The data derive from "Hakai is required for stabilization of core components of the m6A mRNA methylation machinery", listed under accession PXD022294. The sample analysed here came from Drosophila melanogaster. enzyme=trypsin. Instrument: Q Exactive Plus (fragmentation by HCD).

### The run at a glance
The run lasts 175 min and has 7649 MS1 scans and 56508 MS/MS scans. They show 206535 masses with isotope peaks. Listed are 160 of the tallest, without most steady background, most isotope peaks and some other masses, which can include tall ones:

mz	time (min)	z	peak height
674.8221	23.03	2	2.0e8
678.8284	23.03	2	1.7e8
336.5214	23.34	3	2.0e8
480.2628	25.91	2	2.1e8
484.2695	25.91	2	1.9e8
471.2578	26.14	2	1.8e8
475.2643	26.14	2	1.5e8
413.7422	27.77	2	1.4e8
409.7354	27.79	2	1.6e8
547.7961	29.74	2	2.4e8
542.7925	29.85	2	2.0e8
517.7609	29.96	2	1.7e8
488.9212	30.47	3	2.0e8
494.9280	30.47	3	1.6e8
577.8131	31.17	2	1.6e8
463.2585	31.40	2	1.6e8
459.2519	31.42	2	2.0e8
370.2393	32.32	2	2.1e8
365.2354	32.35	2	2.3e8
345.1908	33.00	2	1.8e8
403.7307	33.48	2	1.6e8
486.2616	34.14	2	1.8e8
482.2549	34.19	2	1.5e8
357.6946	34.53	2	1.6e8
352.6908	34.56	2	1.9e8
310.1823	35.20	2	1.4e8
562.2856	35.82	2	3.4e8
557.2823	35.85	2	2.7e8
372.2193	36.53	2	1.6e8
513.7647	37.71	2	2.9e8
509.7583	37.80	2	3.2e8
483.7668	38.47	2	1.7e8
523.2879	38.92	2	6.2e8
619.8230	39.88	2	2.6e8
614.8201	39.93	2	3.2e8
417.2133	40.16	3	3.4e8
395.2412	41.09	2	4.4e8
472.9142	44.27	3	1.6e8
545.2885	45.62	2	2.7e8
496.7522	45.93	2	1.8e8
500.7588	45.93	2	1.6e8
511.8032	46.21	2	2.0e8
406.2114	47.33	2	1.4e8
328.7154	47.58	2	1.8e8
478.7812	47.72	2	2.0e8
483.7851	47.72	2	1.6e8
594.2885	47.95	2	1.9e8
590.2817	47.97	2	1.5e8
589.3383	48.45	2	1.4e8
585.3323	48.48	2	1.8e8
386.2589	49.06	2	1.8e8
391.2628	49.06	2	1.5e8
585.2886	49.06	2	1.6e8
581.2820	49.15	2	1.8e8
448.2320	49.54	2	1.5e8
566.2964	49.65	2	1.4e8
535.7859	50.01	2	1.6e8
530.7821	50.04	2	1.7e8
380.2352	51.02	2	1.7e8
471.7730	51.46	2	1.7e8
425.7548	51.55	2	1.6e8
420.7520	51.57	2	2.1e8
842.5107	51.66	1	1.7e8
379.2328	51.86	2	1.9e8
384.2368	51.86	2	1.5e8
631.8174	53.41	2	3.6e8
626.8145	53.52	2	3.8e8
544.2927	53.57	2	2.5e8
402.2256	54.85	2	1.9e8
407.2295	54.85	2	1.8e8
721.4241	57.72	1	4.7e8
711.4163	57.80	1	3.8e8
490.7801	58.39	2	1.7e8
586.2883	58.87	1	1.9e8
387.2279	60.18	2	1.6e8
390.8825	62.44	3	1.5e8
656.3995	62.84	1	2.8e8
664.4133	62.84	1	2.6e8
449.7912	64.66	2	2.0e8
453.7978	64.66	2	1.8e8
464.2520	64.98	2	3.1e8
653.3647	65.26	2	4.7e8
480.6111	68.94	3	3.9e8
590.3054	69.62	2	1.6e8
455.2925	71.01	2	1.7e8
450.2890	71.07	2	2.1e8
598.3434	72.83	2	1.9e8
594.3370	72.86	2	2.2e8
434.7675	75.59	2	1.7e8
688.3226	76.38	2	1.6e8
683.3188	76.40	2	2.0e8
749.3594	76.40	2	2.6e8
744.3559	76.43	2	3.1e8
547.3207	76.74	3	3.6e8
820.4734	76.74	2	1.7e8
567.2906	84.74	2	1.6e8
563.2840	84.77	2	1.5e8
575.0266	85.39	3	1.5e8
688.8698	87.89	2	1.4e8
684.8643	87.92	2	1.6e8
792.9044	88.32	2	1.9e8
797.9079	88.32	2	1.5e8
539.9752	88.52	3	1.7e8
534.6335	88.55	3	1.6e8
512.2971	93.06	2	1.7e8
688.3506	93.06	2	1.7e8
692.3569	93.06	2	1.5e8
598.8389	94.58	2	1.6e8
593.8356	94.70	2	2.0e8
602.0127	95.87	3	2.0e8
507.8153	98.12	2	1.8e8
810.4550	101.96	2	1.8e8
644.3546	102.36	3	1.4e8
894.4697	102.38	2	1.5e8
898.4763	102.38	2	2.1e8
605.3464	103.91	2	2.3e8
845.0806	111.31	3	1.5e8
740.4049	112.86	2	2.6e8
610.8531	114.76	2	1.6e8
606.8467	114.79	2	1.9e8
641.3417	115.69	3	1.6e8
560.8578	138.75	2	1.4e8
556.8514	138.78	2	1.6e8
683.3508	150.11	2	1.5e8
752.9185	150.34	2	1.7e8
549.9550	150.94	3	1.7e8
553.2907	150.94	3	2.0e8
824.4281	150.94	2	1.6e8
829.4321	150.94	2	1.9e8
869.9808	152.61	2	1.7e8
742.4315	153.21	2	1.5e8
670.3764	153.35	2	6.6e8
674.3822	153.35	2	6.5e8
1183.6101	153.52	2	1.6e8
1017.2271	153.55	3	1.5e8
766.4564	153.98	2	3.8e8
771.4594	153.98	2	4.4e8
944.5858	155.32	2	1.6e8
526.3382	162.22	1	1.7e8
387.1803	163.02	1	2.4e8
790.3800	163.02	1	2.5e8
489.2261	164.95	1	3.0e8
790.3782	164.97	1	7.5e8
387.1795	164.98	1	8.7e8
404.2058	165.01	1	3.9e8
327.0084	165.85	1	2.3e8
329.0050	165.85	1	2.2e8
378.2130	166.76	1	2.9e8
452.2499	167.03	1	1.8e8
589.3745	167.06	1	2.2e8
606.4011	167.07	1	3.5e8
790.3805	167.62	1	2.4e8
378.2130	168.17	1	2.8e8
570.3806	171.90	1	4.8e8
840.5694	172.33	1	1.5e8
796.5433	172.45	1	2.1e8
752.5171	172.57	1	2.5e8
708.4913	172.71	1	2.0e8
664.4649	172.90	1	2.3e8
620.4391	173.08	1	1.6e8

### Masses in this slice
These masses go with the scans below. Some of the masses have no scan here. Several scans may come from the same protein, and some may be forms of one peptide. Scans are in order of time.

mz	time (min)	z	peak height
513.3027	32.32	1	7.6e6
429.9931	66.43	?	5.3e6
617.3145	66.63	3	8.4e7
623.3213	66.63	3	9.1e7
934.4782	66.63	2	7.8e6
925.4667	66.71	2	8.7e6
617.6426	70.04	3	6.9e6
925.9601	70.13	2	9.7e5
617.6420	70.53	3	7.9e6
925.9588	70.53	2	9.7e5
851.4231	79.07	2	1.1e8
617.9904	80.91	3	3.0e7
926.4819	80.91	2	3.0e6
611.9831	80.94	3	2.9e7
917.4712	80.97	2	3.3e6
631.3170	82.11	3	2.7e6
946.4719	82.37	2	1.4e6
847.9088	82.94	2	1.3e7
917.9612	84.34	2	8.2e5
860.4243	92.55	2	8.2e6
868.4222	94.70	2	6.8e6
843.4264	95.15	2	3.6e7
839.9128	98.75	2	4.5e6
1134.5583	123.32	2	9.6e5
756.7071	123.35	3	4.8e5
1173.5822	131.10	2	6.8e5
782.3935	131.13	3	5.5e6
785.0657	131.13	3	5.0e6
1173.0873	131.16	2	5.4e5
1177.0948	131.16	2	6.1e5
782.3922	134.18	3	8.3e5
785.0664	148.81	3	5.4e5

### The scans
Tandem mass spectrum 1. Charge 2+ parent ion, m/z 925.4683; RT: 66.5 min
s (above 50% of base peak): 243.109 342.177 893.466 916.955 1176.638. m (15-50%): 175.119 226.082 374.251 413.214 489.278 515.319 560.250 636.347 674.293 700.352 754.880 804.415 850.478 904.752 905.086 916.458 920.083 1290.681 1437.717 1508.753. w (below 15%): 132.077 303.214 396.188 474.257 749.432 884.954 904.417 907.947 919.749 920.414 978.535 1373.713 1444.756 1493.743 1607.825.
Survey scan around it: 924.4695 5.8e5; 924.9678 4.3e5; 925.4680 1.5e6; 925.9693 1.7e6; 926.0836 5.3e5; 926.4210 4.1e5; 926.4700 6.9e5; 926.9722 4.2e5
Call: NQVAM[Oxidation]NPTQTIFDAKR
Conf.: confident
Explained peaks:
y1 175.119
y2 303.214
y3 374.251
y4 489.278
y5 636.347
y6 749.432
y7 850.478
y8 978.535
y10 1176.638
y11 1290.681
y12 1437.717
y13 1508.753
y13++ 754.880
y14 1607.825
y14++ 804.415
b2 243.109
b3 342.177
b4 413.214
b5 560.250
b6 674.293
y12-CH4SO 1373.713
y13-CH4SO 1444.756
b2-NH3 226.082
b4-NH3 396.188
prec-CH4SO++ 893.466
prec-H2O++ 916.458
prec-NH3++ 916.955

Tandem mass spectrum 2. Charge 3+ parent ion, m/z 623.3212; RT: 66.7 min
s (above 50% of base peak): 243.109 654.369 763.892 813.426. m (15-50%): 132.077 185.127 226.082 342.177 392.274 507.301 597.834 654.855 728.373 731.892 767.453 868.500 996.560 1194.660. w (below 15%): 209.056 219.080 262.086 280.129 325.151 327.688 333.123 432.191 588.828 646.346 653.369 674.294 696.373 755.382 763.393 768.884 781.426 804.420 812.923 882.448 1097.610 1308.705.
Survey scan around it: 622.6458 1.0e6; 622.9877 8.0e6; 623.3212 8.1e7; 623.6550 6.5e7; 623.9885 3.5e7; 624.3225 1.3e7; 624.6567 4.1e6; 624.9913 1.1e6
Relative to scan 1, this peptide measures about 18.02 Da heavier. Recurring here: scan 1's b2, b3 and b6. Shifted by that mass: scan 1's y3 to 392.274, y4 to 507.301, y5 to 654.369, y6 to 767.453, y7 to 868.500.
Call: NQVAM[Oxidation]NPTQTIFDAK[Label:13C(6)15N(2)]R[Label:13C(6)15N(4)]
Conf.: confident
Explained peaks:
y1 185.127
y3 392.274
y4 507.301
y5 654.369
y5++ 327.688
y6 767.453
y7 868.500
y8 996.560
y9 1097.610
y10 1194.660
y10++ 597.834
y11 1308.705
y11++ 654.855
y12++ 728.373
y13++ 763.892
y14++ 813.426
b2 243.109
b3 342.177
b6 674.294
y10-H2O++ 588.828
y11-NH3++ 646.346
y12-CH4SO++ 696.373
y13-CH4SO++ 731.892
y13-NH3++ 755.382
y14-CH4SO++ 781.426
y14-H2O++ 804.420
b2-NH3 226.082
b3-NH3 325.151
internal AM[Oxidation] 219.080
internal M[Oxidation]N 262.086
internal AM[Oxidation]N 333.123
internal VAM[Oxidation]N 432.191

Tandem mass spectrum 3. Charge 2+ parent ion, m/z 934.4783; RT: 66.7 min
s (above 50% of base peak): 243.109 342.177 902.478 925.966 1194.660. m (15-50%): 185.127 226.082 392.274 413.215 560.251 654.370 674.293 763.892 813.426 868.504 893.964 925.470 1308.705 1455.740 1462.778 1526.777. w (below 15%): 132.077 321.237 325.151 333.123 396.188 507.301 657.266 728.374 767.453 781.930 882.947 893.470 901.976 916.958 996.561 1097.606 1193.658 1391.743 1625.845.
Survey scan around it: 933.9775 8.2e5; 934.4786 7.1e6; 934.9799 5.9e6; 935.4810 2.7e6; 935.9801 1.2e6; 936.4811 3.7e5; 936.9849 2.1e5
The same neutral mass as scan 2, in a different charge state and at about the same time. Recurring here: scan 2's y7, y8, y9, y10, y11, y12++, y13++ and y14++.
Call: NQVAM[Oxidation]NPTQTIFDAK[Label:13C(6)15N(2)]R[Label:13C(6)15N(4)]
Conf.: confident
Explained peaks:
y1 185.127
y2 321.237
y3 392.274
y4 507.301
y5 654.370
y6 767.453
y7 868.504
y8 996.561
y9 1097.606
y10 1194.660
y11 1308.705
y12 1455.740
y12++ 728.374
y13 1526.777
y13++ 763.892
y14 1625.845
y14++ 813.426
b2 243.109
b3 342.177
b4 413.215
b5 560.251
b6 674.293
y12-CH4SO 1391.743
y13-CH4SO 1462.778
b2-NH3 226.082
b3-NH3 325.151
b4-NH3 396.188
b6-NH3 657.266
prec-CH4SO++ 902.478
prec-H2O++ 925.470
prec-NH3++ 925.966
internal AM[Oxidation]N 333.123

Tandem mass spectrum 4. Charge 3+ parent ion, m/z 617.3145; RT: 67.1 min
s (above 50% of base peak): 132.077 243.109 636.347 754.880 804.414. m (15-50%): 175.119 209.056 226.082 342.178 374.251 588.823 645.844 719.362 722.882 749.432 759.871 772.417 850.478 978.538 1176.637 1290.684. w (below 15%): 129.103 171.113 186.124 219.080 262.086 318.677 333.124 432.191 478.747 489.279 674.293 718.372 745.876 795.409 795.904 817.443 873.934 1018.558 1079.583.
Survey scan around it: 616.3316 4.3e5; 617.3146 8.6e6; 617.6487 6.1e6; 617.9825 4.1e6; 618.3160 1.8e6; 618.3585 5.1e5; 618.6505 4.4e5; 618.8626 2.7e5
Same neutral mass as scan 1, at another charge. Recurring here: that scan's y5, y6, y7, y8, y10, y11, y13++ and y14++.
Call: NQVAM[Oxidation]NPTQTIFDAKR
Conf.: confident
Explained peaks:
y1 175.119
y3 374.251
y4 489.279
y5 636.347
y5++ 318.677
y6 749.432
y7 850.478
y8 978.538
y9 1079.583
y10 1176.637
y10++ 588.823
y11 1290.684
y11++ 645.844
y12++ 719.362
y13++ 754.880
y14++ 804.414
b2 243.109
b3 342.178
b6 674.293
y13-CH4SO++ 722.882
y13-H2O++ 745.876
y14-CH4SO++ 772.417
y14-H2O++ 795.409
y14-NH3++ 795.904
b2-NH3 226.082
internal VA 171.113
internal AM[Oxidation] 219.080
internal M[Oxidation]N 262.086
internal AM[Oxidation]N 333.124
internal VAM[Oxidation]N 432.191

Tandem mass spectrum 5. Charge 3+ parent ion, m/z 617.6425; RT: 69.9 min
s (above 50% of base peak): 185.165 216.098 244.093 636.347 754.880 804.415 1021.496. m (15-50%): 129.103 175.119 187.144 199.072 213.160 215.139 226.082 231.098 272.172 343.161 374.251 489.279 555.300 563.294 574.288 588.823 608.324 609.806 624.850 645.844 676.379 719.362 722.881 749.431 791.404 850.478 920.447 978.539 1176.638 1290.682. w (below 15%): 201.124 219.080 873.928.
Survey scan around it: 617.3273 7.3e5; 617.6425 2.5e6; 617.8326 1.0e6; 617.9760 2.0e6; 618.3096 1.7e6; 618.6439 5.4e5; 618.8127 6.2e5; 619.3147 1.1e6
Against scan 1, the neutral mass is about 0.98 Da heavier. Shared peaks include scan 1's y5, y6, y7, y8, y10, y11, y13++ and y14++. Shifted by that mass: scan 1's b2 to 244.093, b3 to 343.161.
Call: NQ[Deamidated]VAM[Oxidation]NPTQTIFDAKR
Conf.: likely
Competing matches: N[Deamidated]QVAM[Oxidation]NPTQTIFDAKR (unlikely)
The peaks do not settle the modification site.
Explained peaks (top candidate):
y1 175.119
y3 374.251
y4 489.279
y5 636.347
y6 749.431
y7 850.478
y8 978.539
y10 1176.638
y10++ 588.823
y11 1290.682
y11++ 645.844
y12++ 719.362
y13++ 754.880
y14++ 804.415
b2 244.093
b3 343.161
y13-CH4SO++ 722.881
b2-H2O 226.082
a2 216.098
internal TI-CO 187.144
internal TI 215.139
internal AM[Oxidation] 219.080

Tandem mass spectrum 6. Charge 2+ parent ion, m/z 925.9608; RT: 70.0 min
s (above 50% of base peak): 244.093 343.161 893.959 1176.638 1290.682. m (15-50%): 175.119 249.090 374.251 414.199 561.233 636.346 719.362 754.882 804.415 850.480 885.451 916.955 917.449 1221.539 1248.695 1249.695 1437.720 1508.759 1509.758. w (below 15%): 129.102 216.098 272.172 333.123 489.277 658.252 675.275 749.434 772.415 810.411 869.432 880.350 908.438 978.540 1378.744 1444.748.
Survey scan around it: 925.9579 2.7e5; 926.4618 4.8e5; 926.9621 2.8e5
Against scan 1, the neutral mass is about 0.98 Da heavier. Shared peaks include scan 1's y7, y8, y10, y11, y12, y13, y13++ and y14++. Shifted by that mass: that scan's b2 to 244.093, b3 to 343.161, b4 to 414.199, b5 to 561.233, b6 to 675.275.
Call: NQ[Deamidated]VAM[Oxidation]NPTQTIFDAKR
Conf.: possible
Competing matches: N[Deamidated]QVAM[Oxidation]NPTQTIFDAKR (possible)
The peaks do not settle the modification site.
Explained peaks (top candidate):
y1 175.119
y3 374.251
y4 489.277
y5 636.346
y6 749.434
y7 850.480
y8 978.540
y10 1176.638
y11 1290.682
y12 1437.720
y12++ 719.362
y13 1508.759
y13++ 754.882
y14++ 804.415
b2 244.093
b3 343.161
b4 414.199
b5 561.233
b6 675.275
y13-CH4SO 1444.748
y14-CH4SO++ 772.415
b6-NH3 658.252
a2 216.098
prec-CH4SO++ 893.959
prec-H2O++ 916.955
prec-NH3++ 917.449
internal AM[Oxidation]N 333.123
y13 iso1 1509.758

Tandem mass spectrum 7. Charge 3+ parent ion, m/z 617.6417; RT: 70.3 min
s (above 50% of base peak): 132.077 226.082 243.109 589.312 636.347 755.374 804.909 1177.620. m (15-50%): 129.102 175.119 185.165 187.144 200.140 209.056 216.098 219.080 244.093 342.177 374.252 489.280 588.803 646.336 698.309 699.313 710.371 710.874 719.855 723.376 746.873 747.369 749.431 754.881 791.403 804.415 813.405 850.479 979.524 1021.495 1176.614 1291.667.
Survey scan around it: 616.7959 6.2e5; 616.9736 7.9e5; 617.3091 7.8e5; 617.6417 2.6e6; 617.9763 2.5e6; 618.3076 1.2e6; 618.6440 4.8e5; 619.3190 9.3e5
Relative to scan 1, the neutral mass is about 0.98 Da heavier. The peaks in common include that scan's b2, b3, y1, y3, y4, y5, y6 and y7. Moved by the same mass, divided by the ion's charge: scan 1's y8 to 979.524, y10 to 1177.620, y11 to 1291.667, y13++ to 755.374, y14++ to 804.909.
Call: NQVAM[Oxidation]NPTQ[Deamidated]TIFDAKR
Conf.: confident
Explained peaks:
y1 175.119
y3 374.252
y4 489.280
y5 636.347
y6 749.431
y7 850.479
y8 979.524
y10 1177.620
y10++ 589.312
y11 1291.667
y11++ 646.336
y12++ 719.855
y13++ 755.374
y14++ 804.909
b2 243.109
b3 342.177
y13-CH4SO++ 723.376
b2-NH3 226.082
internal AK 200.140
internal AM[Oxidation] 219.080

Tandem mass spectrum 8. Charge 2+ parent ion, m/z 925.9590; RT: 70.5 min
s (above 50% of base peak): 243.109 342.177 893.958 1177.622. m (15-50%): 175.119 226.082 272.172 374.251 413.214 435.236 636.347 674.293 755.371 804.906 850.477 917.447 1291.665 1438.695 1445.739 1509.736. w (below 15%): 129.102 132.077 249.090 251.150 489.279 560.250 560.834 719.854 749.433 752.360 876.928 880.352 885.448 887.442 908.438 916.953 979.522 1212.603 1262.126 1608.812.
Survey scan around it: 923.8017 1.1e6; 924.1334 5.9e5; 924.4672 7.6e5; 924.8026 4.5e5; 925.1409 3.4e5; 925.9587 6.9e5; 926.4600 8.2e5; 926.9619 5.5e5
The same neutral mass as scan 7, in a different charge state and at about the same time. Shared peaks include scan 7's y6, y7, y8, y10, y11, y12++, y13++ and y14++.
Call: NQVAM[Oxidation]NPTQ[Deamidated]TIFDAKR
Conf.: confident
Explained peaks:
y1 175.119
y3 374.251
y4 489.279
y5 636.347
y6 749.433
y7 850.477
y8 979.522
y10 1177.622
y11 1291.665
y12 1438.695
y12++ 719.854
y13 1509.736
y13++ 755.371
y14 1608.812
y14++ 804.906
b2 243.109
b3 342.177
b4 413.214
b5 560.250
b6 674.293
y13-CH4SO 1445.739
b2-NH3 226.082
prec-CH4SO++ 893.958
prec-H2O++ 916.953
prec-NH3++ 917.447

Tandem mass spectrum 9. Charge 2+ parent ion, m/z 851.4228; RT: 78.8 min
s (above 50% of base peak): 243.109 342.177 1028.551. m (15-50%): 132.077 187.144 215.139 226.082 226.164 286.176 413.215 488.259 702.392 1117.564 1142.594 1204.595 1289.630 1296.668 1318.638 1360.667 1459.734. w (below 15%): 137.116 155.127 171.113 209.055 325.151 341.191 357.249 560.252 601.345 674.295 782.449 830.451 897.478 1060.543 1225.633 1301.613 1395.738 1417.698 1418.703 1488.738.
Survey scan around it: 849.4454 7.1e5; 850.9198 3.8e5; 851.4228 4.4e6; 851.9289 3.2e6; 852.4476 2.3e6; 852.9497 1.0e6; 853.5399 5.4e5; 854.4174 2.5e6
Relative to scan 4, this peptide measures about 148.09 Da lighter. The peaks in common include scan 4's b2, b3 and b6. Moved by the same mass: scan 4's y3 to 226.164 (y2 here), y4 to 341.191 (y3 here), y5 to 488.259 (y4 here), y6 to 601.345 (y5 here), y7 to 702.392 (y6 here).
Call: NQVAM[Oxidation]NPTQTIFDAK[Label:13C(6)15N(2)]
Conf.: confident
Explained peaks:
y1 155.127
y2 226.164
y3 341.191
y4 488.259
y5 601.345
y6 702.392
y7 830.451
y9 1028.551
y10 1142.594
y11 1289.630
y12 1360.667
y13 1459.734
b2 243.109
b3 342.177
b4 413.215
b5 560.252
b6 674.295
y1-H2O 137.116
y11-CH4SO 1225.633
y12-CH4SO 1296.668
y13-CH4SO 1395.738
b2-NH3 226.082
b3-NH3 325.151
internal VA 171.113
internal TI-CO 187.144
internal TI 215.139

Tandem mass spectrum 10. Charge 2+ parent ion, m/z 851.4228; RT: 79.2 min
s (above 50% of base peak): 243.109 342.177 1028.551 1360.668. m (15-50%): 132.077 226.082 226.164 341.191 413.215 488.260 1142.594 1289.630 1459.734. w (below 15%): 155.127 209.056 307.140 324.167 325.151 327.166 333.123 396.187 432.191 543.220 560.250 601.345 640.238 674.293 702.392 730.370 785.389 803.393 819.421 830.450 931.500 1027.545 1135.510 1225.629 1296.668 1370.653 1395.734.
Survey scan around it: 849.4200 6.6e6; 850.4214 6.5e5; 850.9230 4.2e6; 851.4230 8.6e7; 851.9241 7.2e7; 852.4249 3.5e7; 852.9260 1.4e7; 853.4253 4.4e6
The same precursor as scan 9 and at about the same time. The peaks in common include scan 9's y5, y6, y7, y9, y10, y11, y12 and y13.
Call: NQVAM[Oxidation]NPTQTIFDAK[Label:13C(6)15N(2)]
Conf.: confident
Explained peaks:
y1 155.127
y2 226.164
y3 341.191
y4 488.260
y5 601.345
y6 702.392
y7 830.450
y8 931.500
y9 1028.551
y10 1142.594
y11 1289.630
y12 1360.668
y13 1459.734
y13++ 730.370
b2 243.109
b3 342.177
b4 413.215
b5 560.250
b6 674.293
y11-CH4SO 1225.629
y12-CH4SO 1296.668
y13-CH4SO 1395.734
y14-H2O++ 785.389
b2-NH3 226.082
b3-H2O 324.167
b3-NH3 325.151
b4-NH3 396.187
b5-NH3 543.220
prec-CH4SO++ 819.421
internal PTQ 327.166
internal AM[Oxidation]N 333.123
internal VAM[Oxidation]N 432.191

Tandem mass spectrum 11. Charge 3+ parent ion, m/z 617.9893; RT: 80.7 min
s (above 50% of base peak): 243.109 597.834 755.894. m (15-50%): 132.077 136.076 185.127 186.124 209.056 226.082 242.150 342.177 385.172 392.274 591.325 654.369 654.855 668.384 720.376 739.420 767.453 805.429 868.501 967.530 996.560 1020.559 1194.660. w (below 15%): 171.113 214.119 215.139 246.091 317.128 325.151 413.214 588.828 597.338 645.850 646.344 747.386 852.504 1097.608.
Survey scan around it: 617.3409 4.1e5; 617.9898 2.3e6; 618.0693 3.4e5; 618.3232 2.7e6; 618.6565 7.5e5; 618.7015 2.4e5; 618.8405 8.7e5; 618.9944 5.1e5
Against scan 2, the neutral mass is about 16.00 Da lighter. Recurring here: that scan's y5, y6, y7, y8, y9, y10, y10++ and y11++. Moved by the same mass, divided by the ion's charge: scan 2's y12++ to 720.376, y13++ to 755.894, y14++ to 805.429.
Call: NQVAMNPTQTIFDAK[Label:13C(6)15N(2)]R[Label:13C(6)15N(4)]
Conf.: confident
Explained peaks:
y1 185.127
y3 392.274
y5 654.369
y6 767.453
y7 868.501
y8 996.560
y9 1097.608
y10 1194.660
y10++ 597.834
y11++ 654.855
y12++ 720.376
y13++ 755.894
y14++ 805.429
b2 243.109
b3 342.177
b4 413.214
y10-H2O++ 588.828
y11-H2O++ 645.850
y11-NH3++ 646.344
y13-NH3++ 747.386
b2-NH3 226.082
b3-NH3 325.151
internal VA 171.113
internal TI 215.139
internal MN 246.091
internal AMN 317.128

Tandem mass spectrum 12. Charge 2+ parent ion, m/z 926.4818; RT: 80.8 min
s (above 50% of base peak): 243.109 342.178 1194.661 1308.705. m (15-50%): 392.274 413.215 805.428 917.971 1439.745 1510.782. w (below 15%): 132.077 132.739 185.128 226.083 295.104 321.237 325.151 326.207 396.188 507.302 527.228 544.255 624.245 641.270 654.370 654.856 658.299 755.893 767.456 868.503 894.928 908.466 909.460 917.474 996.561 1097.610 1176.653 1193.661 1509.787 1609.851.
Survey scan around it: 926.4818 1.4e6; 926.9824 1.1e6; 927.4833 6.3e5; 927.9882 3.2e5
The same neutral mass as scan 11, in a different charge state and at about the same time. Shared peaks include scan 11's y6, y7, y8, y9, y10, y11++, y13++ and y14++.
Call: NQVAMNPTQTIFDAK[Label:13C(6)15N(2)]R[Label:13C(6)15N(4)]
Conf.: confident
Explained peaks:
y1 185.128
y2 321.237
y3 392.274
y4 507.302
y5 654.370
y6 767.456
y7 868.503
y8 996.561
y9 1097.610
y10 1194.661
y11 1308.705
y11++ 654.856
y12 1439.745
y13 1510.782
y13++ 755.893
y14 1609.851
y14++ 805.428
b2 243.109
b3 342.178
b4 413.215
b5 544.255
b6 658.299
y10-H2O 1176.653
b2-NH3 226.083
b3-NH3 325.151
b4-NH3 396.188
b5-NH3 527.228
b6-NH3 641.270
prec-H2O++ 917.474
prec-NH3++ 917.971

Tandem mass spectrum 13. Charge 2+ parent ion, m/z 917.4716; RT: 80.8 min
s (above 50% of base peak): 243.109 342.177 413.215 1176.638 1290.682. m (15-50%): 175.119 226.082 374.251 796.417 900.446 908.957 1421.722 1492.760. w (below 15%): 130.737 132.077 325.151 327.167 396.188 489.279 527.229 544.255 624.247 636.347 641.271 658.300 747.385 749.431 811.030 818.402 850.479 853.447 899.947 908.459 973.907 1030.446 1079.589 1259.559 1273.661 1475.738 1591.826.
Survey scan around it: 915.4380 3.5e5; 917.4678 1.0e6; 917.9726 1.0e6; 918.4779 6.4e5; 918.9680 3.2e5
Against scan 4, this peptide measures about 15.99 Da lighter. Shared peaks include that scan's y3, y4, y5, y6, y7, y9, y10 and y11. Shifted by that mass, divided by the ion's charge: that scan's b6 to 658.300, y14++ to 796.417.
Call: NQVAMNPTQTIFDAKR
Conf.: confident
Explained peaks:
y1 175.119
y3 374.251
y4 489.279
y5 636.347
y6 749.431
y7 850.479
y9 1079.589
y10 1176.638
y11 1290.682
y12 1421.722
y13 1492.760
y14 1591.826
y14++ 796.417
b2 243.109
b3 342.177
b4 413.215
b5 544.255
b6 658.300
y11-NH3 1273.661
y13-NH3 1475.738
b2-NH3 226.082
b3-NH3 325.151
b4-NH3 396.188
b5-NH3 527.229
b6-NH3 641.271
prec-H2O++ 908.459
prec-NH3++ 908.957
internal PTQ 327.167

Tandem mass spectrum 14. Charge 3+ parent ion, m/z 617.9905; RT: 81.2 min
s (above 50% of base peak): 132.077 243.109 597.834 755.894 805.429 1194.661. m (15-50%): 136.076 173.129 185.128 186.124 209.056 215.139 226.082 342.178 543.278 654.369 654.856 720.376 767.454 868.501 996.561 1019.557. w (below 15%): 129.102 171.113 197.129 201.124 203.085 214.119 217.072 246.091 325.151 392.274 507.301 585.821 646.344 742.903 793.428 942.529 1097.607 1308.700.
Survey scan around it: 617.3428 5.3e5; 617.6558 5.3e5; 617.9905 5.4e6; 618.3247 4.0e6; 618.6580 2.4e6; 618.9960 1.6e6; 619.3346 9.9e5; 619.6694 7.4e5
Same neutral mass as scan 12, at another charge and at about the same time. Shared peaks include scan 12's y7, y8, y9, y10, y11, y11++, y13++ and y14++.
Call: NQVAMNPTQTIFDAK[Label:13C(6)15N(2)]R[Label:13C(6)15N(4)]
Conf.: confident
Explained peaks:
y1 185.128
y3 392.274
y4 507.301
y5 654.369
y6 767.454
y7 868.501
y8 996.561
y9 1097.607
y10 1194.661
y10++ 597.834
y11 1308.700
y11++ 654.856
y12++ 720.376
y13++ 755.894
y14++ 805.429
b2 243.109
b3 342.178
y11-NH3++ 646.344
b2-NH3 226.082
b3-NH3 325.151
internal VA 171.113
internal TI-H2O 197.129
internal AM 203.085
internal TI 215.139
internal MN 246.091

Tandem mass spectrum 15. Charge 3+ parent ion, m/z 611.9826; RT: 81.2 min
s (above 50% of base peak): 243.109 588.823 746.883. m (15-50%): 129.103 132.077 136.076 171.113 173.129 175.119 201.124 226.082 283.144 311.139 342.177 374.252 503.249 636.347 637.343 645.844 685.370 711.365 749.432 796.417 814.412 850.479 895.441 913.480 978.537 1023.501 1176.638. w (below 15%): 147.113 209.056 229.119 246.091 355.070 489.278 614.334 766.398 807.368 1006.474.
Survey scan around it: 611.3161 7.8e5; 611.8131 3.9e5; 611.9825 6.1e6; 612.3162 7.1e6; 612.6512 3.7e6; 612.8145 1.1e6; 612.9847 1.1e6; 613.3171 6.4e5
Same neutral mass as scan 13, in a different charge state and at about the same time. The peaks in common include that scan's y1, y3, y4, y5, y6, y7, y10 and y14++.
Call: NQVAMNPTQTIFDAKR
Conf.: confident
Explained peaks:
y1 175.119
y3 374.252
y4 489.278
y5 636.347
y6 749.432
y7 850.479
y8 978.537
y10 1176.638
y10++ 588.823
y11++ 645.844
y12++ 711.365
y13++ 746.883
y14++ 796.417
b2 243.109
b3 342.177
b2-NH3 226.082
internal VA 171.113
internal MN 246.091

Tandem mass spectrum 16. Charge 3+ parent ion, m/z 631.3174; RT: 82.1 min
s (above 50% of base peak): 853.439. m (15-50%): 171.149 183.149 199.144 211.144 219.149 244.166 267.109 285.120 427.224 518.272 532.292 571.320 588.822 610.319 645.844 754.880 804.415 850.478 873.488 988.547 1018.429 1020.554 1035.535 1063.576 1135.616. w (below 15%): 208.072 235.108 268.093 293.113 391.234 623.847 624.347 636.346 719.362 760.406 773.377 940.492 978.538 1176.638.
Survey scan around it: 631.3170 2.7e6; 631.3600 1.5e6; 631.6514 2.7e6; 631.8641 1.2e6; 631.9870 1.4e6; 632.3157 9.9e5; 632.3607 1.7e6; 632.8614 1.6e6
Relative to scan 1, this peptide measures about 42.01 Da heavier. Shared peaks include that scan's y5, y7, y8, y10, y13++ and y14++. Shifted by that mass: scan 1's b2 to 285.120.
Call: [Acetyl]-NQVAM[Oxidation]NPTQTIFDAKR
Conf.: possible
Explained peaks:
y5 636.346
y7 850.478
y8 978.538
y10 1176.638
y10++ 588.822
y11++ 645.844
y12++ 719.362
y13++ 754.880
y14++ 804.415
b2 285.120
b2-H2O 267.109
b2-NH3 268.093

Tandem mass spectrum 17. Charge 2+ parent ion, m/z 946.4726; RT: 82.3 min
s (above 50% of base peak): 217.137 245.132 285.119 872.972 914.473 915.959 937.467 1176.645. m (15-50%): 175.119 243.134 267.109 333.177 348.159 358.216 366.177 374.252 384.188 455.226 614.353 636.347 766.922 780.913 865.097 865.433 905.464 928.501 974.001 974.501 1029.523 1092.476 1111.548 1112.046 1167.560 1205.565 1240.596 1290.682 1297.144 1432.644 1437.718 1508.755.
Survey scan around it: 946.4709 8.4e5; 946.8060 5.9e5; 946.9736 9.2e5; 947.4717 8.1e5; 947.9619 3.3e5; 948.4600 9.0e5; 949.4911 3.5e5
Relative to scan 1, the neutral mass is about 42.01 Da heavier. The peaks in common include scan 1's y1, y3, y5, y10, y11, y12 and y13. Shifted by that mass: scan 1's b2 to 285.119, b3 to 384.188, b4 to 455.226.
Call: [Acetyl]-NQVAM[Oxidation]NPTQTIFDAKR
Conf.: likely
Explained peaks:
y1 175.119
y3 374.252
y5 636.347
y10 1176.645
y11 1290.682
y12 1437.718
y13 1508.755
b2 285.119
b3 384.188
b4 455.226
b2-H2O 267.109
b3-H2O 366.177
prec-CH4SO++ 914.473
prec-H2O++ 937.467

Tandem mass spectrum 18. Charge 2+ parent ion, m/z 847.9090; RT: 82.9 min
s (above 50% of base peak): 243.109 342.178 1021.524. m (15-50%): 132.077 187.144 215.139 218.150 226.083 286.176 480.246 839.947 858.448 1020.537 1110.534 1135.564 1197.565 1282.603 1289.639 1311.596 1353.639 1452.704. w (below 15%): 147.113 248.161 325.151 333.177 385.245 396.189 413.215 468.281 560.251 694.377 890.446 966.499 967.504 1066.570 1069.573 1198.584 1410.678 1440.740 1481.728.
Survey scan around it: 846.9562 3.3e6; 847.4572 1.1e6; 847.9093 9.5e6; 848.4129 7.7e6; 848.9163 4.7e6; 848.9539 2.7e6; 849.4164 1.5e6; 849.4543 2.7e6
Compared with scan 7, the neutral mass is about 156.10 Da lighter. Recurring here: that scan's b2 and b3. Shifted by that mass: that scan's y3 to 218.150 (y2 here), y4 to 333.177 (y3 here), y5 to 480.246 (y4 here), y7 to 694.377 (y6 here), y10 to 1021.524 (y9 here).
Call: NQVAM[Oxidation]NPTQ[Deamidated]TIFDAK
Conf.: likely
Competing matches: NQVAM[Oxidation]N[Deamidated]PTQTIFDAK (unlikely)
The peaks do not settle the modification site.
Explained peaks (top candidate):
y1 147.113
y2 218.150
y3 333.177
y4 480.246
y6 694.377
y9 1021.524
y10 1135.564
y11 1282.603
y12 1353.639
y13 1452.704
b2 243.109
b3 342.178
b4 413.215
b5 560.251
y12-CH4SO 1289.639
b2-NH3 226.083
b3-NH3 325.151
b4-NH3 396.189
b11-H2O 1197.565
internal TI-CO 187.144
internal TI 215.139

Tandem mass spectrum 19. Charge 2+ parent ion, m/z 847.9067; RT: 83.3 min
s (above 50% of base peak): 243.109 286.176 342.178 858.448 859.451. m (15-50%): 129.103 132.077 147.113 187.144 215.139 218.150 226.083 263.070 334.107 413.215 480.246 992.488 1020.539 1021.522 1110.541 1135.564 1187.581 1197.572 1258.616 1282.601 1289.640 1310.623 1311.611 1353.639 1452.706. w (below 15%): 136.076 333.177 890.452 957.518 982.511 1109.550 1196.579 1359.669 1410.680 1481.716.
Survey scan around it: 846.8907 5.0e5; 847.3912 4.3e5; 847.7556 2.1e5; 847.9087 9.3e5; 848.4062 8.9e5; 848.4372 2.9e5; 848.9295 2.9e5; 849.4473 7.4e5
Against scan 7, this peptide measures about 156.10 Da lighter. Recurring here: scan 7's b2 and b3. Moved by the same mass: scan 7's y3 to 218.150 (y2 here), y4 to 333.177 (y3 here), y5 to 480.246 (y4 here), y10 to 1021.522 (y9 here), y11 to 1135.564 (y10 here).
Call: NQVAM[Oxidation]NPTQ[Deamidated]TIFDAK
Conf.: likely
Competing matches: NQVAM[Oxidation]N[Deamidated]PTQTIFDAK (unlikely)
The peaks do not settle the modification site.
Explained peaks (top candidate):
y1 147.113
y2 218.150
y3 333.177
y4 480.246
y9 1021.522
y10 1135.564
y11 1282.601
y12 1353.639
y13 1452.706
b2 243.109
b3 342.178
b4 413.215
y1-H2O 129.103
y12-CH4SO 1289.640
b2-NH3 226.083

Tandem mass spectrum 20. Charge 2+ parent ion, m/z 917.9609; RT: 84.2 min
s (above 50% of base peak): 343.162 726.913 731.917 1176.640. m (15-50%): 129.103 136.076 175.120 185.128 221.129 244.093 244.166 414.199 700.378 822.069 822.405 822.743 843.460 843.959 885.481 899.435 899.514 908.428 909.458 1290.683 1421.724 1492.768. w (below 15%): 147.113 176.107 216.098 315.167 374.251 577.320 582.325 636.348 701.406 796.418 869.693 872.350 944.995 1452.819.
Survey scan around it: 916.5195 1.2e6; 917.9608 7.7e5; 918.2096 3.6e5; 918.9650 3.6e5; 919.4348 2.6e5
Relative to scan 13, the neutral mass is about 0.98 Da heavier. Recurring here: scan 13's y1, y3, y5, y10, y11, y12, y13 and y14++. Shifted by that mass: that scan's b2 to 244.093, b3 to 343.162, b4 to 414.199.
Call: NQ[Deamidated]VAMNPTQTIFDAKR
Conf.: likely
Competing matches: N[Deamidated]QVAMNPTQTIFDAKR (unlikely)
The peaks do not settle the modification site.
Explained peaks (top candidate):
y1 175.120
y3 374.251
y5 636.348
y10 1176.640
y11 1290.683
y12 1421.724
y13 1492.768
y14++ 796.418
b2 244.093
b3 343.162
b4 414.199
a2 216.098
a3 315.167

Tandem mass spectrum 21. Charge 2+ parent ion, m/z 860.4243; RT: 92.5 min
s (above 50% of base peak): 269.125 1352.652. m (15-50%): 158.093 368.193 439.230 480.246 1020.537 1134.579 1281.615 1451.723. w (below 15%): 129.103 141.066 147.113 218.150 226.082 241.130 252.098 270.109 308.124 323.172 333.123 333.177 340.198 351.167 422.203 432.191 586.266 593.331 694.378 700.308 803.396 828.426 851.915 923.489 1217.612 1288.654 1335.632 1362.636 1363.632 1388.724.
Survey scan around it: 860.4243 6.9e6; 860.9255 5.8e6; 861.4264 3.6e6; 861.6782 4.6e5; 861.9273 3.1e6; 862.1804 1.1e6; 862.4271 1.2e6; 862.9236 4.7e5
Call: [Delta:H(2)C(2)]-NQVAM[Oxidation]NPTQTIFDAK
Conf.: likely
Explained peaks:
y1 147.113
y2 218.150
y3 333.177
y4 480.246
y5 593.331
y6 694.378
y8 923.489
y9 1020.537
y10 1134.579
y11 1281.615
y12 1352.652
y13 1451.723
b1 141.066
b2 269.125
b3 368.193
b4 439.230
b5 586.266
b6 700.308
y1-H2O 129.103
y11-CH4SO 1217.612
y12-CH4SO 1288.654
y12-NH3 1335.632
b2-NH3 252.098
b3-NH3 351.167
b4-NH3 422.203
a2 241.130
a3 340.198
prec-CH4SO++ 828.426
prec-NH3++ 851.915
internal AM[Oxidation]N 333.123
internal VAM[Oxidation]N 432.191

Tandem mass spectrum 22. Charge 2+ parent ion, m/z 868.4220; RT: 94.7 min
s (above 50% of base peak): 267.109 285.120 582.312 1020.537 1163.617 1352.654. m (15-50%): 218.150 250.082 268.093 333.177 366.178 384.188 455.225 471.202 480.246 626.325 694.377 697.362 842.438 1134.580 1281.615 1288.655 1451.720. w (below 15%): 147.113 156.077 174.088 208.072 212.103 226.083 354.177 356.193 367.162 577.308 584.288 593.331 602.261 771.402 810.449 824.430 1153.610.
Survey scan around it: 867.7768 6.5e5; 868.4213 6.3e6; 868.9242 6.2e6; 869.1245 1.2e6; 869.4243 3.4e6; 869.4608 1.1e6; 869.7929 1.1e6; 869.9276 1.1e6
Call: [Acetyl]-NQVAM[Oxidation]NPTQTIFDAK
Conf.: possible
Explained peaks:
y1 147.113
y2 218.150
y3 333.177
y4 480.246
y5 593.331
y6 694.377
y9 1020.537
y10 1134.580
y11 1281.615
y12 1352.654
y13 1451.720
b2 285.120
b3 384.188
b4 455.225
b5 602.261
y12-CH4SO 1288.655
b2-H2O 267.109
b2-NH3 268.093
b3-H2O 366.178
b3-NH3 367.162
a3 356.193
internal NP 212.103

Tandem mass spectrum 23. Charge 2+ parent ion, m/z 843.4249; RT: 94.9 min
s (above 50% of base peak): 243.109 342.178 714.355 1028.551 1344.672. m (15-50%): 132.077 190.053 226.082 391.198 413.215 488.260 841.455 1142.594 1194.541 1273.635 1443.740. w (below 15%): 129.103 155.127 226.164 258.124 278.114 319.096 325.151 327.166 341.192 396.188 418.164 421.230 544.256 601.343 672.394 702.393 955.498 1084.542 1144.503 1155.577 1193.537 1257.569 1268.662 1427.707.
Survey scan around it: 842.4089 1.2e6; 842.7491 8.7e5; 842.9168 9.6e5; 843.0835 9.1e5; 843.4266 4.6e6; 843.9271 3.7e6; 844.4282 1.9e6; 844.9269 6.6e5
Relative to scan 9, the neutral mass is about 16.00 Da lighter. Shared peaks include scan 9's y1, y2, y3, y4, y5, y6, y9 and y10. Moved by the same mass: scan 9's b5 to 544.256, y11 to 1273.635, y12 to 1344.672, y13 to 1443.740.
Call: NQVAMNPTQTIFDAK[Label:13C(6)15N(2)]
Conf.: confident
Explained peaks:
y1 155.127
y2 226.164
y3 341.192
y4 488.260
y5 601.343
y6 702.393
y9 1028.551
y10 1142.594
y11 1273.635
y12 1344.672
y13 1443.740
b2 243.109
b3 342.178
b4 413.215
b5 544.256
b2-NH3 226.082
b3-NH3 325.151
b4-NH3 396.188
internal PTQ 327.166

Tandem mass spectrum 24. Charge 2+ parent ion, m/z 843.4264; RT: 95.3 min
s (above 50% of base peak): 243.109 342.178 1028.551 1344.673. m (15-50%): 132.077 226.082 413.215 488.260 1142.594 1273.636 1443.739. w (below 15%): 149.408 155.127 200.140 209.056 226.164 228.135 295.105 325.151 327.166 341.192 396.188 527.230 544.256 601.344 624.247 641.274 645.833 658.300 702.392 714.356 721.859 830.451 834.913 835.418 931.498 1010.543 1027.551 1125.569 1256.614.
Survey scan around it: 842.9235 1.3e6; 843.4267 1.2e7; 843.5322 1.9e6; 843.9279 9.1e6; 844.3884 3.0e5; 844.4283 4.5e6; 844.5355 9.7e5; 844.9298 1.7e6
Same precursor as scan 23 and at about the same time. Shared peaks include that scan's y4, y5, y6, y9, y10, y11, y12 and y13.
Call: NQVAMNPTQTIFDAK[Label:13C(6)15N(2)]
Conf.: confident
Explained peaks:
y1 155.127
y2 226.164
y3 341.192
y4 488.260
y5 601.344
y6 702.392
y7 830.451
y8 931.498
y9 1028.551
y10 1142.594
y11 1273.636
y12 1344.673
y13 1443.739
b2 243.109
b3 342.178
b4 413.215
b5 544.256
b6 658.300
y9-H2O 1010.543
y10-NH3 1125.569
y11-NH3 1256.614
b2-NH3 226.082
b3-NH3 325.151
b4-NH3 396.188
b5-NH3 527.230
b6-NH3 641.274
prec-NH3++ 834.913
internal QV-CO 200.140
internal QV 228.135
internal PTQ 327.166
prec-NH3++ iso1 835.418

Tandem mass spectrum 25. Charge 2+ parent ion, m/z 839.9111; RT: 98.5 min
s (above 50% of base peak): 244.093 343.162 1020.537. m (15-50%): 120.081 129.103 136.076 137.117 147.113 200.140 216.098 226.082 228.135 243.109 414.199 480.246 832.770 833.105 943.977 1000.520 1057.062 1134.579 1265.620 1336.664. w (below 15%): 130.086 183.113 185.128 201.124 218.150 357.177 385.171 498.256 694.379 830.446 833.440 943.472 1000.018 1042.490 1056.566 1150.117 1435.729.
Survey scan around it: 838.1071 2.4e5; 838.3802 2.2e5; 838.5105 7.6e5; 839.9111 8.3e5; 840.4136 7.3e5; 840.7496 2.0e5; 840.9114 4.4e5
Call: N[Deamidated]QVAMNPTQTIFDAK
Conf.: possible
Competing matches: NQ[Deamidated]VAMNPTQTIFDAK (possible)
The peaks do not settle the modification site.
Explained peaks (top candidate):
y1 147.113
y2 218.150
y4 480.246
y6 694.379
y9 1020.537
y10 1134.579
y11 1265.620
y12 1336.664
y13 1435.729
b2 244.093
b3 343.162
b4 414.199
y1-H2O 129.103
y1-NH3 130.086
y2-H2O 200.140
y2-NH3 201.124
b2-H2O 226.082
a2 216.098
internal QV 228.135
imm(F) 120.081

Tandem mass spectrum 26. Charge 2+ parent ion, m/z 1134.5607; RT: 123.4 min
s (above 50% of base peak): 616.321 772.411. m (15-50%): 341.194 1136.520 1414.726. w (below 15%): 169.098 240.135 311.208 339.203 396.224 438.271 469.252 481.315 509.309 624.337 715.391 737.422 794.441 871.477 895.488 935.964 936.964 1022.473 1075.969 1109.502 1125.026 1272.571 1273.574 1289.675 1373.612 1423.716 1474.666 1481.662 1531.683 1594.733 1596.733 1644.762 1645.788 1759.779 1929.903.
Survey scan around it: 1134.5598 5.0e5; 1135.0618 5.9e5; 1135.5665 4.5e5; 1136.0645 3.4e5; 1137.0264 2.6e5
Call: APAVGIDLGTTYSC[Trioxidation]VGVFQHGK
Conf.: probable
Explained peaks:
y3 341.194
y4 469.252
y5 616.321
y6 715.391
y7 772.411
y8 871.477
y9 1022.473
y10 1109.502
y11 1272.571
y12 1373.612
y13 1474.666
y14 1531.683
y15 1644.762
y18 1929.903
b2 169.098
b3 240.135
b4 339.203
b5 396.224
b6 509.309
b7 624.337
b8 737.422
b9 794.441
b10 895.488
a4 311.208
a6 481.315
internal PAVGI 438.271
y11 iso1 1273.574

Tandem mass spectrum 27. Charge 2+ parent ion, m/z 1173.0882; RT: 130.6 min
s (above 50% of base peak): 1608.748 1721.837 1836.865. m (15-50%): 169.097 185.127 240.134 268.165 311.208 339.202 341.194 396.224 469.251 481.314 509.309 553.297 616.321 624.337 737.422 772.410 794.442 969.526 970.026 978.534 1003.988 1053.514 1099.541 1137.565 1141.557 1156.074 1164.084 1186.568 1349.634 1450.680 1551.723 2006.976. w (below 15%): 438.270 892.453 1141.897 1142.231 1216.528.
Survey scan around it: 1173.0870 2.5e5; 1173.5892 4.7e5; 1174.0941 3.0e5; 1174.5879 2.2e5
Compared with scan 26, this peptide measures about 77.05 Da heavier. Recurring here: that scan's b6, b7, b8, b9, y3, y4, y5 and y7. Moved by the same mass: scan 26's y9 to 1099.541, y10 to 1186.568, y11 to 1349.634, y12 to 1450.680, y13 to 1551.723.
Call: APAVGIDLGTTYSC[Nethylmaleimide]VGVFQHGK
Conf.: confident
Explained peaks:
y3 341.194
y4 469.251
y5 616.321
y7 772.410
y9 1099.541
y10 1186.568
y11 1349.634
y12 1450.680
y13 1551.723
y14 1608.748
y15 1721.837
y16 1836.865
y18 2006.976
y18++ 1003.988
y19++ 1053.514
y21++ 1137.565
b2 169.097
b3 240.134
b4 339.202
b5 396.224
b6 509.309
b7 624.337
b8 737.422
b9 794.442
b11-H2O 978.534
a4 311.208
a6 481.314
prec-H2O++ 1164.084
internal PAV 268.165
internal PAVGI 438.270
internal PAVGID 553.297

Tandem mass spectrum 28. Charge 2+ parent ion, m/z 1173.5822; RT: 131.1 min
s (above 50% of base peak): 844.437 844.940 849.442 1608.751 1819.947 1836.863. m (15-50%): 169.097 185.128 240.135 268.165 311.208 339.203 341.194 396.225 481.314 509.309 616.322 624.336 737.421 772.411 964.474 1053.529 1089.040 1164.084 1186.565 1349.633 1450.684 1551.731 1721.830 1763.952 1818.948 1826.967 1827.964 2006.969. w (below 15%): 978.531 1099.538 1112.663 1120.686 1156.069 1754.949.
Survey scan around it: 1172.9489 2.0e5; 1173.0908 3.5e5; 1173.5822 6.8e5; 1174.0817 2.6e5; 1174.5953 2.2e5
Call: APAVGIDLGTTYSC[Nethylmaleimide]VGVFQHGK isolated at M+1
Conf.: probable
Explained peaks:
y3 341.194
y5 616.322
y7 772.411
y9 1099.538
y10 1186.565
y11 1349.633
y12 1450.684
y13 1551.731
y14 1608.751
y15 1721.830
y16 1836.863
y18 2006.969
y19++ 1053.529
y20++ 1089.040
b2 169.097
b3 240.135
b4 339.203
b5 396.225
b6 509.309
b7 624.336
b8 737.421
b11-H2O 978.531
a4 311.208
a6 481.314
prec-H2O++ 1164.084
internal PAV 268.165

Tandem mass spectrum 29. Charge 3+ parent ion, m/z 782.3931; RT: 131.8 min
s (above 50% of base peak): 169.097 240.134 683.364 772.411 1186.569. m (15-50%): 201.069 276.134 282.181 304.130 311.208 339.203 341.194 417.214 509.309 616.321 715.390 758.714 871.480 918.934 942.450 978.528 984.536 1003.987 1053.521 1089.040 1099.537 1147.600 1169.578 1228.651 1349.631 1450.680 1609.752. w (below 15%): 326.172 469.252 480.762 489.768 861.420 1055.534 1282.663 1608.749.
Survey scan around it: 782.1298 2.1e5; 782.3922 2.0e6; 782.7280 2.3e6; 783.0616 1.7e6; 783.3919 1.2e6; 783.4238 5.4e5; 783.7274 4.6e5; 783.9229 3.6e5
Same neutral mass as scan 27, at another charge. Shared peaks include that scan's y7, y9, y10, y11, y12, y14, y18++ and y19++.
Call: APAVGIDLGTTYSC[Nethylmaleimide]VGVFQHGK
Conf.: confident
Explained peaks:
y3 341.194
y4 469.252
y5 616.321
y6 715.390
y7 772.411
y8 871.480
y9 1099.537
y10 1186.569
y11 1349.631
y12 1450.680
y14 1608.749
y15++ 861.420
y16++ 918.934
y18++ 1003.987
y19++ 1053.521
y20++ 1089.040
y21+++ 758.714
b2 169.097
b3 240.134
b4 339.203
b6 509.309
b11-H2O 978.528
a4 311.208
internal FQ 276.134
y14 iso1 1609.752

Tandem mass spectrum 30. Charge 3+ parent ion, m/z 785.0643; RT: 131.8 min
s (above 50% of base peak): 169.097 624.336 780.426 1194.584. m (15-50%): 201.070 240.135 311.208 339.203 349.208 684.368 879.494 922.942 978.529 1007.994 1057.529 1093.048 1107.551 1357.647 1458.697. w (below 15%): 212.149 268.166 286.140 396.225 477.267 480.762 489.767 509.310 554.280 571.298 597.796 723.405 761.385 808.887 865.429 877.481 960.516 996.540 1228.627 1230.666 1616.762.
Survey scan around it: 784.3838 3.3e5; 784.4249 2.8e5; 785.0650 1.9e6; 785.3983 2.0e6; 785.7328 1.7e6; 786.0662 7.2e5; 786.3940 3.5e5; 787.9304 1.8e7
Relative to scan 27, this peptide measures about 8.01 Da heavier. The peaks in common include that scan's b2, b3, b4, b5, b6 and b7. Moved by the same mass: that scan's y3 to 349.208, y4 to 477.267, y7 to 780.426, y9 to 1107.551, y10 to 1194.584.
Call: APAVGIDLGTTYSC[Nethylmaleimide]VGVFQHGK[Label:13C(6)15N(2)]
Conf.: confident
Explained peaks:
y2 212.149
y3 349.208
y4 477.267
y6 723.405
y7 780.426
y8 879.494
y9 1107.551
y9++ 554.280
y10 1194.584
y10++ 597.796
y11 1357.647
y12 1458.697
y14 1616.762
y14++ 808.887
y15++ 865.429
y16++ 922.942
y18++ 1007.994
y19++ 1057.529
y20++ 1093.048
y21+++ 761.385
b2 169.097
b3 240.135
b4 339.203
b5 396.225
b6 509.310
b7 624.336
b11 996.540
b10-H2O 877.481
b11-H2O 978.529
b13-H2O 1228.627
a4 311.208
internal PAV 268.166
internal GID 286.140

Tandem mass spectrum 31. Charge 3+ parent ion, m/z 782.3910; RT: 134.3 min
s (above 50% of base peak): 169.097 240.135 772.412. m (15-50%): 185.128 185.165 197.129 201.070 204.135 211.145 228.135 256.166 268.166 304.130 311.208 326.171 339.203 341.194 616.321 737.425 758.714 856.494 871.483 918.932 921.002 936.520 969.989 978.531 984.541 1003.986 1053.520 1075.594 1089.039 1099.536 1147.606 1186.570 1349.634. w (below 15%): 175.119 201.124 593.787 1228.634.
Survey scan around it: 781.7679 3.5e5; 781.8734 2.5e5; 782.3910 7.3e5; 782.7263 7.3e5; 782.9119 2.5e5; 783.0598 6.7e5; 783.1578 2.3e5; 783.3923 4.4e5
Same precursor as scan 29, but 2 min later. Recurring here: scan 29's y9, y10, y11, y16++, y18++, y19++, y20++ and y21+++.
Call: APAVGIDLGTTYSC[Nethylmaleimide]VGVFQHGK
Conf.: confident
Explained peaks:
y2 204.135
y3 341.194
y5 616.321
y7 772.412
y8 871.483
y9 1099.536
y10 1186.570
y10++ 593.787
y11 1349.634
y16++ 918.932
y18++ 1003.986
y19++ 1053.520
y20++ 1089.039
y21+++ 758.714
b2 169.097
b3 240.135
b4 339.203
b8 737.425
b11-H2O 978.531
b13-H2O 1228.634
a4 311.208
internal AVG 228.135
internal VGV 256.166
internal PAV 268.166

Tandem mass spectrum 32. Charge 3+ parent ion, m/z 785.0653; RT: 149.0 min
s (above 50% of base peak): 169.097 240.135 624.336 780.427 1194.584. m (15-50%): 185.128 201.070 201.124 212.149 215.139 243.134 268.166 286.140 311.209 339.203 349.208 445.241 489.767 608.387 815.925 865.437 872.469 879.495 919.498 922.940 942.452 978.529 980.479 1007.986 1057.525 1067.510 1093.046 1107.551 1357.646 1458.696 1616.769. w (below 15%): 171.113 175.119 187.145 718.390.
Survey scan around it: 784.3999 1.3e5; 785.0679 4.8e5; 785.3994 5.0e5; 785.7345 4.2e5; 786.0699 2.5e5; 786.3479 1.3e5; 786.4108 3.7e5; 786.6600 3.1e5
Same precursor as scan 30, but 17 min later. Shared peaks include scan 30's y10, y11, y12, y14, y16++, y18++, y19++ and y20++.
Call: APAVGIDLGTTYSC[Nethylmaleimide]VGVFQHGK[Label:13C(6)15N(2)]
Conf.: confident
Explained peaks:
y2 212.149
y3 349.208
y7 780.427
y8 879.495
y9 1107.551
y10 1194.584
y11 1357.646
y12 1458.696
y14 1616.769
y16++ 922.940
y18++ 1007.986
y19++ 1057.525
y20++ 1093.046
b2 169.097
b3 240.135
b4 339.203
b7 624.336
b11-H2O 978.529
a4 311.209
internal AV 171.113
internal PAV 268.166
internal GID 286.140

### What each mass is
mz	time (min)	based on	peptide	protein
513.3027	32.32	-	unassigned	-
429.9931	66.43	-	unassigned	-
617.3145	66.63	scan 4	NQVAM[Oxidation]NPTQTIFDAKR	Hsc70-4
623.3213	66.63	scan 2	NQVAM[Oxidation]NPTQTIFDAK[Label:13C(6)15N(2)]R[Label:13C(6)15N(4)]	Hsc70-4
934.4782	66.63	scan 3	NQVAM[Oxidation]NPTQTIFDAK[Label:13C(6)15N(2)]R[Label:13C(6)15N(4)]	Hsc70-4
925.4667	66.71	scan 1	NQVAM[Oxidation]NPTQTIFDAKR	Hsc70-4
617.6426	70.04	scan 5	NQ[Deamidated]VAM[Oxidation]NPTQTIFDAKR (site uncertain)	Hsc70-4
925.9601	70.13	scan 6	NQ[Deamidated]VAM[Oxidation]NPTQTIFDAKR (site uncertain)	Hsc70-4
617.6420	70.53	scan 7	NQVAM[Oxidation]NPTQ[Deamidated]TIFDAKR	Hsc70-4
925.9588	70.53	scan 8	NQVAM[Oxidation]NPTQ[Deamidated]TIFDAKR	Hsc70-4
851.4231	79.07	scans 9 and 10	NQVAM[Oxidation]NPTQTIFDAK[Label:13C(6)15N(2)]	Hsc70-4
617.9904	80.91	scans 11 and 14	NQVAMNPTQTIFDAK[Label:13C(6)15N(2)]R[Label:13C(6)15N(4)]	Hsc70-4
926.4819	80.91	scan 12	NQVAMNPTQTIFDAK[Label:13C(6)15N(2)]R[Label:13C(6)15N(4)]	Hsc70-4
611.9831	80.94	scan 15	NQVAMNPTQTIFDAKR	Hsc70-4
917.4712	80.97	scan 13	NQVAMNPTQTIFDAKR	Hsc70-4
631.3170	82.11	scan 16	[Acetyl]-NQVAM[Oxidation]NPTQTIFDAKR (uncertain)	Hsc70-4, if the peptide is right
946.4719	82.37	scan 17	[Acetyl]-NQVAM[Oxidation]NPTQTIFDAKR (uncertain)	Hsc70-4, if the peptide is right
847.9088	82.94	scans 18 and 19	NQVAM[Oxidation]NPTQ[Deamidated]TIFDAK (site uncertain)	Hsc70-4
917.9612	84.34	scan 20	NQ[Deamidated]VAMNPTQTIFDAKR (site uncertain)	Hsc70-4
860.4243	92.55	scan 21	[Delta:H(2)C(2)]-NQVAM[Oxidation]NPTQTIFDAK (uncertain)	Hsc70-4, if the peptide is right
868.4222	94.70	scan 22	[Acetyl]-NQVAM[Oxidation]NPTQTIFDAK (uncertain)	Hsc70-4, if the peptide is right
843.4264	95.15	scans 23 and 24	NQVAMNPTQTIFDAK[Label:13C(6)15N(2)]	Hsc70-4
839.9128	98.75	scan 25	N[Deamidated]QVAMNPTQTIFDAK (site uncertain)	Hsc70-4
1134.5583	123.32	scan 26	APAVGIDLGTTYSC[Trioxidation]VGVFQHGK	Hsc70-4
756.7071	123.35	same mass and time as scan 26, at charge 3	APAVGIDLGTTYSC[Trioxidation]VGVFQHGK	Hsc70-4
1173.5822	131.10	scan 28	APAVGIDLGTTYSC[Nethylmaleimide]VGVFQHGK isolated at M+1	Hsc70-4
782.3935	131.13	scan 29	APAVGIDLGTTYSC[Nethylmaleimide]VGVFQHGK	Hsc70-4
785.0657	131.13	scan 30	APAVGIDLGTTYSC[Nethylmaleimide]VGVFQHGK[Label:13C(6)15N(2)]	Hsc70-4
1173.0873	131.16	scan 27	APAVGIDLGTTYSC[Nethylmaleimide]VGVFQHGK	Hsc70-4
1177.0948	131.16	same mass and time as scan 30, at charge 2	APAVGIDLGTTYSC[Nethylmaleimide]VGVFQHGK[Label:13C(6)15N(2)]	Hsc70-4
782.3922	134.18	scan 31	APAVGIDLGTTYSC[Nethylmaleimide]VGVFQHGK	Hsc70-4
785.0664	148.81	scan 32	APAVGIDLGTTYSC[Nethylmaleimide]VGVFQHGK[Label:13C(6)15N(2)]	Hsc70-4

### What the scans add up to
- Scans 1, 2, 3, 4, 5, 6, 7, 8, 9, 10, 11, 12, 13, 14, 15, 18, 19, 20, 23, 24, 25, 26, 27, 28, 29, 30, 31 and 32: 3 peptides of Heat shock 70 kDa protein cognate 4 (Hsc70-4, P11147). These scans cover residues 4-25 and 57-72 of its 651 residues. Scans 16, 17, 21 and 22 may belong here too.